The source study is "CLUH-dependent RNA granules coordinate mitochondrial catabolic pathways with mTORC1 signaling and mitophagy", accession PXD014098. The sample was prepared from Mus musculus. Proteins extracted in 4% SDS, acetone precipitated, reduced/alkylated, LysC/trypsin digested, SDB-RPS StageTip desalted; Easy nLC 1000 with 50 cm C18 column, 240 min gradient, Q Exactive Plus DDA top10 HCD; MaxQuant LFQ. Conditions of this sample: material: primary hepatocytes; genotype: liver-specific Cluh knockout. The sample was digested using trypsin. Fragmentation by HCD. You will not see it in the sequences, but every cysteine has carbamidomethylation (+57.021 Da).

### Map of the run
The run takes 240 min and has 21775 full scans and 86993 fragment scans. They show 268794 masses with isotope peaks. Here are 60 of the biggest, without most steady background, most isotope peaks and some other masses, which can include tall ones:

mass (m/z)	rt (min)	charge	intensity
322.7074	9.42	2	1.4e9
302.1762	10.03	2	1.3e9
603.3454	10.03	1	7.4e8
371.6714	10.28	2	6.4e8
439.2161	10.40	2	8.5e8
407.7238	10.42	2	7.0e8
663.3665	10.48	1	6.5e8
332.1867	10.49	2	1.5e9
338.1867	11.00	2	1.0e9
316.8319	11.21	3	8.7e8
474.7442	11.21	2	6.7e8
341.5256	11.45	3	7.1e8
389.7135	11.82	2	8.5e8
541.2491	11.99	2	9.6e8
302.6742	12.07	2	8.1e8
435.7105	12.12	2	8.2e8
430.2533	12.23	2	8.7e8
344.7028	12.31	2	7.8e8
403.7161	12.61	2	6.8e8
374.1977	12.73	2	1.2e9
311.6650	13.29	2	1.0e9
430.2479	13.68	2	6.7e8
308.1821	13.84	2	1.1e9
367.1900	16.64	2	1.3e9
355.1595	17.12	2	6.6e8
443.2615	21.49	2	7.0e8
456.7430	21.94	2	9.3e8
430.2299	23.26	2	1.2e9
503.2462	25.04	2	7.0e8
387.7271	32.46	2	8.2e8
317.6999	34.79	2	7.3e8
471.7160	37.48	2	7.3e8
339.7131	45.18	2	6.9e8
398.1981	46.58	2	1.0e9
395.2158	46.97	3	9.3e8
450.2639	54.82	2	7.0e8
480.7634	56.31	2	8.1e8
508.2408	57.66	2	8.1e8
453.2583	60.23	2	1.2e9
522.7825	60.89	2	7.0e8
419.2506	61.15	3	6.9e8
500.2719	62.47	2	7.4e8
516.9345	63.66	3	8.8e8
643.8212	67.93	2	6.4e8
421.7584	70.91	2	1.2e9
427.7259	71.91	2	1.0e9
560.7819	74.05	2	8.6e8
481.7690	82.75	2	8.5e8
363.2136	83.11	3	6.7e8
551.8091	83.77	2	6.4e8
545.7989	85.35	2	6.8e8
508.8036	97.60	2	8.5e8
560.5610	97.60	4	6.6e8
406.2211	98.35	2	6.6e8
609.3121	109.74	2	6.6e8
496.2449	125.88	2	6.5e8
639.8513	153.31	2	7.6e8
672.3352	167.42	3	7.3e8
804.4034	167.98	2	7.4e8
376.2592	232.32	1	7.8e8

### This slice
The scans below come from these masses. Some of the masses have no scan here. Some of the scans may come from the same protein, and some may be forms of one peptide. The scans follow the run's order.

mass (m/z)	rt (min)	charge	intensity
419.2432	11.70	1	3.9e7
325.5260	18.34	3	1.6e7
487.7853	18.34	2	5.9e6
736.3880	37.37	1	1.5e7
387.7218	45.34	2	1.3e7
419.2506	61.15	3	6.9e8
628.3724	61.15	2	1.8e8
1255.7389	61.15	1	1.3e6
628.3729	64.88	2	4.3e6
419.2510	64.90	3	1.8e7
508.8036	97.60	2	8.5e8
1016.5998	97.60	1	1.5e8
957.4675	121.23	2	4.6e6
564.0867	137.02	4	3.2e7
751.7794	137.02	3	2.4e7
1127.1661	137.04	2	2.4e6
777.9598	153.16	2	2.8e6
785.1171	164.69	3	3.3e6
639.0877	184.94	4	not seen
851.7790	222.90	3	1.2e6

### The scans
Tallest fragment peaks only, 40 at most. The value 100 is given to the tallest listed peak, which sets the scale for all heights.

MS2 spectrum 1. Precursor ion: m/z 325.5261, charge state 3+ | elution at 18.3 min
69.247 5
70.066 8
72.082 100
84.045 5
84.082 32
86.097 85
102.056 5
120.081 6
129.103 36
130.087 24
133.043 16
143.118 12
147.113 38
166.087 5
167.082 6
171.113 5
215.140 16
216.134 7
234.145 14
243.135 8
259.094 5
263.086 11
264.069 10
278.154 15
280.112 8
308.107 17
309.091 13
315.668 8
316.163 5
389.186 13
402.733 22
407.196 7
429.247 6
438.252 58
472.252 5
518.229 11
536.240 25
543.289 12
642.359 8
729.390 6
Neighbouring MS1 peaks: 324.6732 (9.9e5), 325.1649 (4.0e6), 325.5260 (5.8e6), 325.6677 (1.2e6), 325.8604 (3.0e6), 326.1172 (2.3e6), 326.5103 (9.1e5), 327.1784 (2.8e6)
Peak assignments: y1 +K at 147.113, y2 +S at 234.145, y7++ at 402.733, y8++ +A at 438.252, b2 +VA at 171.113, b6 at 642.359, y1-H2O at 129.103, y1-NH3 at 130.087, y2-H2O at 216.134, y8-H2O++ at 429.247, a2 at 143.118, int SRVE at 472.252, imm V at 72.082, imm E-H2O at 84.045, imm K-NH3 at 84.082, imm E at 102.056
Candidate peptides: {"VASRVEVSK": "99%"}
Protein: Carbamoyl-phosphate synthase [ammonia], mitochondrial (Cps1, Q8C196)

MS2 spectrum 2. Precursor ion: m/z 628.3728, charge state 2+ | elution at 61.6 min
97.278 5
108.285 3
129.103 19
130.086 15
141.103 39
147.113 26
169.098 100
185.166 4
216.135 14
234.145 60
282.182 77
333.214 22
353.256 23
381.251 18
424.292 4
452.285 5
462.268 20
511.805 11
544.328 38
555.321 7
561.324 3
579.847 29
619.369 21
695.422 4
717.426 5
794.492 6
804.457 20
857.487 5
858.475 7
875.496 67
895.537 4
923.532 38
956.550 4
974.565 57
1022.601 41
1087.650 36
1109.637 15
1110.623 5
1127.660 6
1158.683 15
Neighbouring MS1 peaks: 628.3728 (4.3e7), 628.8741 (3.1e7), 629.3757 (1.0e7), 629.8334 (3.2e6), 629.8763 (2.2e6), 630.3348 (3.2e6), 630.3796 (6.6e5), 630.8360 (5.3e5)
Relative to scan 1, the neutral mass is about 281.17 Da heavier. Shared peaks include scan 1's y1 and y2. Shifted by that mass: that scan's b2 to 452.285 (b5 here), b6 to 923.532 (b9 here).
Peak assignments: y1 +K at 147.113, y2 +S at 234.145, y3 +V at 333.214, y5 +VE at 561.324, y6 +R at 717.426, y7 +S at 804.457, y8 +A at 875.496, y9 +V at 974.565, y10 +L at 1087.650, y10++ at 544.328, y11 +A at 1158.683, y11++ at 579.847, b2 +PA at 169.098, b3 +L at 282.182, b4 +V at 381.251, b5 +A at 452.285, b7 +SR at 695.422, b8 +V at 794.492, b9 +E at 923.532, b9++ at 462.268, b10 +V at 1022.601, b10++ at 511.805, b11 +S at 1109.637, b11++ at 555.321, y1-H2O at 129.103, y1-NH3 at 130.086, y2-H2O at 216.135, y8-H2O at 857.487, y8-NH3 at 858.475, y9-H2O at 956.550, a2 at 141.103, a4 at 353.256, a5 at 424.292, a9 at 895.537, precursor-H2O++ at 619.369
Candidate peptides: {"PALVASRVEVSK": "99%"}
Protein: Carbamoyl-phosphate synthase [ammonia], mitochondrial (Cps1, Q8C196)

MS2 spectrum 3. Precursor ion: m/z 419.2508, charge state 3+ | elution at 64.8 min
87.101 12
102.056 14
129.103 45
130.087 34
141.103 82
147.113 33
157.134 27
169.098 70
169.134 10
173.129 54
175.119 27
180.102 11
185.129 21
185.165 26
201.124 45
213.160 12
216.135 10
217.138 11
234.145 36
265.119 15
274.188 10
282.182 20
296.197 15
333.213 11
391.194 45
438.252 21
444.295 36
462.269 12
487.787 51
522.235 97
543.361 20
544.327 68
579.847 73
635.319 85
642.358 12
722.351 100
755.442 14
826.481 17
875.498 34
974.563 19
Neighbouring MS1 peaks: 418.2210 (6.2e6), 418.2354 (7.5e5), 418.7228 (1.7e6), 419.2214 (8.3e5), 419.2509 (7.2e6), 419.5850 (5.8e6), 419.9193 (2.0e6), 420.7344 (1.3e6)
The same neutral mass as scan 2, at another charge, but 3 min later. Shared peaks include that scan's b9++, y1, y2, y3, y8, y9, y10++ and y11++.
Peak assignments: y1 +K at 147.113, y2 +S at 234.145, y3 +V at 333.213, y8 at 875.498, y8++ at 438.252, y9 +V at 974.563, y9++ at 487.787, y10++ +L at 544.327, y11++ +A at 579.847, b2 +PA at 169.098, b3 +L at 282.182, b9++ at 462.269, y1-H2O at 129.103, y1-NH3 at 130.087, y2-H2O at 216.135, a2 at 141.103, int AL-CO at 157.134, int AL at 185.129, int LV-CO at 185.165, int LV at 213.160, imm E at 102.056
Candidate peptides: {"PALVASRVEVSK": "99%"}
Protein: Carbamoyl-phosphate synthase [ammonia], mitochondrial (Cps1, Q8C196)

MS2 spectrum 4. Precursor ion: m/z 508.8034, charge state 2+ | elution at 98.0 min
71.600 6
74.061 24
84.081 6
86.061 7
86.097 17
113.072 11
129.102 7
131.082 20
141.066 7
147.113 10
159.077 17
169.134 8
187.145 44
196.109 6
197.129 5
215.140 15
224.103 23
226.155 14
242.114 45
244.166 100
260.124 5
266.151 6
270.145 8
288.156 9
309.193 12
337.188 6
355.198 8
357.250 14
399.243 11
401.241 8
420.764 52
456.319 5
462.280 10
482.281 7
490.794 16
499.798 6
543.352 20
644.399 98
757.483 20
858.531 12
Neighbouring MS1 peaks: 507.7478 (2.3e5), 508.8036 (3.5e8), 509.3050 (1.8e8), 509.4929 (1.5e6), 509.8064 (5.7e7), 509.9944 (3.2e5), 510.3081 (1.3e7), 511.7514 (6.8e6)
Peak assignments: y1 +K at 147.113, y2 +P at 244.166, y3 +L at 357.250, y4 +V at 456.319, y5 +S at 543.352, y6 +T at 644.399, y7 +I at 757.483, y8 +T at 858.531, b2 +GT at 159.077, b3 +T at 260.124, y1-H2O at 129.102, y2-H2O at 226.155, y8-H2O++ at 420.764, b2-H2O at 141.066, b3-H2O at 242.114, b4-H2O at 355.198, a2 at 131.082, precursor-H2O++ at 499.798, int TI-CO at 187.145, int TI-H2O at 197.129, int TI at 215.140, int TSV-H2O at 270.145, int TSV at 288.156, int ITSV at 401.241, imm T at 74.061, imm K-NH3 at 84.081, imm L/I at 86.097
Candidate peptides: {"GTTITSVLPK": "99%"}
Protein: Carbamoyl-phosphate synthase [ammonia], mitochondrial (Cps1, Q8C196)

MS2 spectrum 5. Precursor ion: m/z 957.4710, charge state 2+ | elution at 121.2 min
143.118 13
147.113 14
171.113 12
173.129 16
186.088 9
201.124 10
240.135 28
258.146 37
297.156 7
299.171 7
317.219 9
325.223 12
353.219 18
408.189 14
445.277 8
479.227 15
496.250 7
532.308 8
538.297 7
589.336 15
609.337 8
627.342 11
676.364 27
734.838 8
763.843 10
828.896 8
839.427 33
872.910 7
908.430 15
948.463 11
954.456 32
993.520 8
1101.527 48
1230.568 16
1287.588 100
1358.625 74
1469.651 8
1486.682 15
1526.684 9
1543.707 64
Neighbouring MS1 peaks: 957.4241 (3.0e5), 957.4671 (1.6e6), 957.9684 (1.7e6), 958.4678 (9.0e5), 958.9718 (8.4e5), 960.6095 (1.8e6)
Peak assignments: y1 +K at 147.113, y3 +AV at 317.219, y4 +Q at 445.277, y5 +S at 532.308, y6 +G at 589.336, y7 +S at 676.364, y8 +Y at 839.427, y9 +D at 954.456, y10 +F at 1101.527, y11 +E at 1230.568, y12 +G at 1287.588, y13 +A at 1358.625, y14 +Q at 1486.682, y15 +G at 1543.707, y16++ +I at 828.896, b2 +GL at 171.113, b3 +S at 258.146, b7 at 627.342, b15 at 1469.651, y14-H2O++ at 734.838, y15-NH3 at 1526.684, y15-NH3++ at 763.843, b3-H2O at 240.135, b4-H2O at 353.219, b6-H2O at 538.297, b7-H2O at 609.337, a2 at 143.118, precursor-H2O++ at 948.463, int LS-CO at 173.129, int GQ at 186.088, int LS at 201.124, int IGQ at 299.171
Candidate peptides: {"GLSIGQAGEFDYSGSQAVK": "99%"}
Protein: Carbamoyl-phosphate synthase [ammonia], mitochondrial (Cps1, Q8C196)

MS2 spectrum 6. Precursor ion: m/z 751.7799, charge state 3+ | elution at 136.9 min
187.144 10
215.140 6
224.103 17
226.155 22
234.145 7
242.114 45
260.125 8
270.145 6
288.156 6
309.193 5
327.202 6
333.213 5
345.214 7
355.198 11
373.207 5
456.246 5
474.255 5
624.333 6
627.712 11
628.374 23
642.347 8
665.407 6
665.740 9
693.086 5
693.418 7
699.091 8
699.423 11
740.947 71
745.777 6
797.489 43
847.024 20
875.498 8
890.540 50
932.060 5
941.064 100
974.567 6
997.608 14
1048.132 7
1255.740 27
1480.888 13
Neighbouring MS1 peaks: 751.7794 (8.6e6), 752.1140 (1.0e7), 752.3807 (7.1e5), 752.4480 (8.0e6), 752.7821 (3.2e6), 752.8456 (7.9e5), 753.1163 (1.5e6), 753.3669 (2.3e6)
Relative to scan 2, the neutral mass is about 997.59 Da heavier. Shared peaks include scan 2's y2, y3, y8 and y9.
Peak assignments: y2 +SK at 234.145, y3 +V at 333.213, y8 at 875.498, y9 +V at 974.567, y12 +PAL at 1255.740, y12++ at 628.374, y14 +PK at 1480.888, y14++ at 740.947, y15++ +L at 797.489, y16++ +V at 847.024, y17++ +S at 890.540, y18++ +T at 941.064, y19++ +I at 997.608, y19+++ at 665.407, y20++ +T at 1048.132, y20+++ at 699.091, b3 +GTT at 260.125, b4 +I at 373.207, b5 +T at 474.255, y6-H2O at 699.423, y18-H2O++ at 932.060, b3-H2O at 242.114, b4-H2O at 355.198, b5-H2O at 456.246, b7-H2O at 642.347, a4 at 345.214, precursor-H2O+++ at 745.777, int TI-CO at 187.144, int TI at 215.140, int PK at 226.155, int TSV-H2O at 270.145, int TSV at 288.156, y19+++ iso1 at 665.740
Candidate peptides: {"GTTITSVLPKPALVASRVEVSK": "99%"}
Protein: Carbamoyl-phosphate synthase [ammonia], mitochondrial (Cps1, Q8C196)

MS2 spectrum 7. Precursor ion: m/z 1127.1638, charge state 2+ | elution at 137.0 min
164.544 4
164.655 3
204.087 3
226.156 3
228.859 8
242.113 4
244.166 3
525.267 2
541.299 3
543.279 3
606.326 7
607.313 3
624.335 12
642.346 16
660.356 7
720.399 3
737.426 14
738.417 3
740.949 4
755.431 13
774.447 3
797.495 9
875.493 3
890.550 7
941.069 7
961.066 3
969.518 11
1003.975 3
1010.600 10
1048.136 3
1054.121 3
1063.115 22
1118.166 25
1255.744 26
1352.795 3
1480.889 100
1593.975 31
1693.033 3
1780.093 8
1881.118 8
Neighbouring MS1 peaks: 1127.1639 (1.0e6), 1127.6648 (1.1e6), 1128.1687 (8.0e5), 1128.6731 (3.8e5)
The same neutral mass as scan 6, at another charge and at about the same time. The peaks in common include scan 6's y8, y12, y14, y14++, y15++, y17++, y18++ and y20++.
Peak assignments: y8 at 875.493, y12 at 1255.744, y14 +PK at 1480.889, y14++ at 740.949, y15 +L at 1593.975, y15++ at 797.495, y17 +SV at 1780.093, y17++ at 890.550, y18 +T at 1881.118, y18++ at 941.069, y20++ +TI at 1048.136, b7 at 660.356, b17 at 1693.033, b19++ +VE at 961.066, b20++ +V at 1010.600, b21++ +S at 1054.121, b3-H2O at 242.113, b6-H2O at 543.279, b7-H2O at 642.346, b8-H2O at 755.431, precursor-H2O++ at 1118.166, int PK at 226.156
Candidate peptides: {"GTTITSVLPKPALVASRVEVSK": "99%"}
Protein: Carbamoyl-phosphate synthase [ammonia], mitochondrial (Cps1, Q8C196)

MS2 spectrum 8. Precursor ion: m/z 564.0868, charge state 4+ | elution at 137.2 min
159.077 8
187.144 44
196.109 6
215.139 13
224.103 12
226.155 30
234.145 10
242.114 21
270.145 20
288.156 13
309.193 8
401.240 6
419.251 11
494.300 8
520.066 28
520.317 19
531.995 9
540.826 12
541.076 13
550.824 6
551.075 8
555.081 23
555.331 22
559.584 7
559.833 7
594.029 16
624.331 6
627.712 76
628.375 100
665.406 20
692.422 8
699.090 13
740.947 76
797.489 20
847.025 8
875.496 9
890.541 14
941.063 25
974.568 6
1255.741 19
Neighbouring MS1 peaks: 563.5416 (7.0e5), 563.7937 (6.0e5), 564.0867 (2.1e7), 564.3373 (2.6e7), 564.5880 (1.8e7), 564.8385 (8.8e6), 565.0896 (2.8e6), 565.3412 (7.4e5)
The same neutral mass as scan 6, in a different charge state and at about the same time. The peaks in common include that scan's y12++, y14++, y15++, y16++, y17++, y18++, y19+++ and y20+++.
Peak assignments: y2 +SK at 234.145, y8 at 875.496, y9 +V at 974.568, y12 +PAL at 1255.741, y12++ at 628.375, y12+++ at 419.251, y13++ +K at 692.422, y14++ +P at 740.947, y14+++ at 494.300, y15++ +L at 797.489, y15+++ at 531.995, y16++ +V at 847.025, y17++ +S at 890.541, y17+++ at 594.029, y18++ +T at 941.063, y18+++ at 627.712, y19+++ +I at 665.406, y20+++ +T at 699.090, b2 +GT at 159.077, b3-H2O at 242.114, precursor-H2O++++ at 559.584, precursor-NH3++++ at 559.833, int TI-CO at 187.144, int TI at 215.139, int PK at 226.155, int TSV-H2O at 270.145, int TSV at 288.156, int ITSV at 401.240
Candidate peptides: {"GTTITSVLPKPALVASRVEVSK": "99%"}
Protein: Carbamoyl-phosphate synthase [ammonia], mitochondrial (Cps1, Q8C196)

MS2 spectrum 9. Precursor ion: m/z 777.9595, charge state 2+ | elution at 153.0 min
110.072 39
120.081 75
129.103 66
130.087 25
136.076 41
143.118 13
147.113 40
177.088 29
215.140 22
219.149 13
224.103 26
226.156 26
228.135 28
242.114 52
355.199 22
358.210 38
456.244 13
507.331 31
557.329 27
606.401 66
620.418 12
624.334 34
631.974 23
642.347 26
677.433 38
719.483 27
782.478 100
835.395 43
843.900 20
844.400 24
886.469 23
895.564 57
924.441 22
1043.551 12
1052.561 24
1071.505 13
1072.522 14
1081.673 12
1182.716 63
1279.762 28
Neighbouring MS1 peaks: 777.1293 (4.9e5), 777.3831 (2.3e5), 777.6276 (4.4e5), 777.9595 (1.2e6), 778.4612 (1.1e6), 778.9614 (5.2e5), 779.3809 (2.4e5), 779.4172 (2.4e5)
Compared with scan 4, the neutral mass is about 538.31 Da heavier. Shifted by that mass: that scan's y2 to 782.478 (y8 here), y3 to 895.564 (y9 here), y5 to 1081.673 (y11 here), y6 to 1182.716 (y12 here).
Peak assignments: y2 +AS at 177.088, y6 at 557.329, y8 +PK at 782.478, y9 +L at 895.564, y11 +SV at 1081.673, y12 +T at 1182.716, b13 at 1279.762, b3-H2O at 242.114, b4-H2O at 355.199, b5-H2O at 456.244, b7-H2O at 642.347, int PKPAL at 507.331, int PKPALV at 606.401
Candidate peptides: {"GTTITSVLPKPALVAS": "90%"}
Protein: Carbamoyl-phosphate synthase [ammonia], mitochondrial (Cps1, Q8C196)

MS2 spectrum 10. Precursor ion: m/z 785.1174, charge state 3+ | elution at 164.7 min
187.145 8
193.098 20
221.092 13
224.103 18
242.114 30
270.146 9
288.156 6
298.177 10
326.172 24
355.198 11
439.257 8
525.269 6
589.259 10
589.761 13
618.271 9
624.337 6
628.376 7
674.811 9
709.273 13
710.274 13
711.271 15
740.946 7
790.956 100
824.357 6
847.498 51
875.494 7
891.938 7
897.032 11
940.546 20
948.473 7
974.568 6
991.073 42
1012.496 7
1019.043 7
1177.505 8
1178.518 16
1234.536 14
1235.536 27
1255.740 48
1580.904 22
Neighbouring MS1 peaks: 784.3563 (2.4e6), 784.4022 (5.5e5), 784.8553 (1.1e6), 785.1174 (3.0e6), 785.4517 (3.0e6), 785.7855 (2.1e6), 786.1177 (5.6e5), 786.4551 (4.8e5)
Peak assignments: y8 at 875.494, y9 +V at 974.568, y12 +PAL at 1255.740, y12++ at 628.376, y14 +PK(succ) at 1580.904, y14++ at 790.956, y15++ +L at 847.498, y16++ +V at 897.032, y17++ +S at 940.546, y18++ +T at 991.073, b3-H2O at 242.114, b4-H2O at 355.198, int TSV-H2O at 270.146, int TSV at 288.156, int PK(succ)-CO at 298.177, int PK(succ) at 326.172, int LPK(succ) at 439.257
Candidate peptides: {"GTTITSVLPK(succ)PALVASRVEVSK": "40%"}
Protein: Carbamoyl-phosphate synthase [ammonia], mitochondrial (Cps1, Q8C196), if the peptide is right

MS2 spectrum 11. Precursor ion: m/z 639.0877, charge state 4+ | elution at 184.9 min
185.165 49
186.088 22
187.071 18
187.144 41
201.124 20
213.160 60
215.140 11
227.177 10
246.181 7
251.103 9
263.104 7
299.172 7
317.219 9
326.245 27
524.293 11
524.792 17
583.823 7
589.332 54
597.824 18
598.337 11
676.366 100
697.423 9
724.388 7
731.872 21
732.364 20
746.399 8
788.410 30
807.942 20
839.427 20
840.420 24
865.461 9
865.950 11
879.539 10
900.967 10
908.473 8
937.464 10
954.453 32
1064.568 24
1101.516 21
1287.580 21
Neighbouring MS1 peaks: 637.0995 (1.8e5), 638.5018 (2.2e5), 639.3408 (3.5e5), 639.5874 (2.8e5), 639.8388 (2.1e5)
Compared with scan 5, the neutral mass is about 639.39 Da heavier. The peaks in common include scan 5's y3, y6, y7, y8, y9, y10 and y12.
Peak assignments: y2 +VK at 246.181, y3 +A at 317.219, y6 +GSQ at 589.332, y7 +S at 676.366, y8 +Y at 839.427, y9 +D at 954.453, y10 +F at 1101.516, y12 +GE at 1287.580, b2 +VL at 213.160, b3 +I at 326.245, b8 at 697.423, b10-H2O at 879.539, a2 at 185.165, int GQ at 186.088, int GE at 187.071, int LS at 201.124, int LI at 227.177, int YS at 251.103, int FD at 263.104, int IGQ at 299.172
Candidate peptides: {"VLILGSGGLSIGQAGEFDYSGSQAVK": "90%"}
Protein: Carbamoyl-phosphate synthase [ammonia], mitochondrial (Cps1, Q8C196)

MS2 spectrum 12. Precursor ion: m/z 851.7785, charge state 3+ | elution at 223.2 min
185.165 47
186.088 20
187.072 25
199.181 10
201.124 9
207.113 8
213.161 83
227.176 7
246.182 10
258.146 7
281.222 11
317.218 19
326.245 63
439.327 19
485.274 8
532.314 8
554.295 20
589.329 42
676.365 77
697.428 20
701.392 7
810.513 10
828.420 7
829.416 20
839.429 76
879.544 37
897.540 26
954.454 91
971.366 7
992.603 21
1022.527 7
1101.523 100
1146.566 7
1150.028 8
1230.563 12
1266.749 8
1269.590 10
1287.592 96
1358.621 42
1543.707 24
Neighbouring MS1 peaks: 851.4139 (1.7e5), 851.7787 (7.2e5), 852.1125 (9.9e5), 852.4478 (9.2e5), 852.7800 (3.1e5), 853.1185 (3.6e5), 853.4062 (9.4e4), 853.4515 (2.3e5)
The same neutral mass as scan 11, at another charge, but 38 min later. The peaks in common include that scan's y2, y3, y6, y7, y8, y9, y10 and y12.
Peak assignments: y2 +VK at 246.182, y3 +A at 317.218, y5 +SQ at 532.314, y6 +G at 589.329, y7 +S at 676.365, y8 +Y at 839.429, y9 +D at 954.454, y10 +F at 1101.523, y11 +E at 1230.563, y12 +G at 1287.592, y13 +A at 1358.621, y15 +GQ at 1543.707, b2 +VL at 213.161, b3 +I at 326.245, b4 +L at 439.327, b8 at 697.428, b9 +L at 810.513, b10 +S at 897.540, b14 at 1266.749, y5-NH3++ at 258.146, y12-H2O at 1269.590, b10-H2O at 879.544, b11-H2O at 992.603, a2 at 185.165, int GQ at 186.088, int GE at 187.072, int LI-CO at 199.181, int LS at 201.124, int LI at 227.176
Candidate peptides: {"VLILGSGGLSIGQAGEFDYSGSQAVK": "99%"}
Protein: Carbamoyl-phosphate synthase [ammonia], mitochondrial (Cps1, Q8C196)

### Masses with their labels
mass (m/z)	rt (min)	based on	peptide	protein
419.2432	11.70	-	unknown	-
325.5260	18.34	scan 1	VASRVEVSK	Cps1
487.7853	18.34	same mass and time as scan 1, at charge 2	VASRVEVSK	Cps1
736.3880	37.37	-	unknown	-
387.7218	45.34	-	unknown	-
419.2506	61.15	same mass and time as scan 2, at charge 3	PALVASRVEVSK	Cps1
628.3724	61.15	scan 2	PALVASRVEVSK	Cps1
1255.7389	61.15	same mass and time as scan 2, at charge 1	PALVASRVEVSK	Cps1
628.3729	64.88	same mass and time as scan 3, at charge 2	PALVASRVEVSK	Cps1
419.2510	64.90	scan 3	PALVASRVEVSK	Cps1
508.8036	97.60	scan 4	GTTITSVLPK	Cps1
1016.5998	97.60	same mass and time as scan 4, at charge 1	GTTITSVLPK	Cps1
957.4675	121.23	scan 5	GLSIGQAGEFDYSGSQAVK	Cps1
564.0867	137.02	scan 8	GTTITSVLPKPALVASRVEVSK	Cps1
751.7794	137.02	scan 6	GTTITSVLPKPALVASRVEVSK	Cps1
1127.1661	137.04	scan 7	GTTITSVLPKPALVASRVEVSK	Cps1
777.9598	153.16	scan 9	GTTITSVLPKPALVAS	Cps1
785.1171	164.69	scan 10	GTTITSVLPK(succ)PALVASRVEVSK (only a guess)	Cps1, if the peptide is right
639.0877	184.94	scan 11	VLILGSGGLSIGQAGEFDYSGSQAVK	Cps1
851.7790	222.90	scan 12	VLILGSGGLSIGQAGEFDYSGSQAVK	Cps1

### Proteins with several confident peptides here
- Scans 1, 2, 3, 4, 5, 6, 7, 8, 9, 11 and 12: 7 peptides of Carbamoyl-phosphate synthase [ammonia], mitochondrial (Cps1, Q8C196). These scans cover residues 403-450 of its 1500 residues. Scan 10 may belong here too.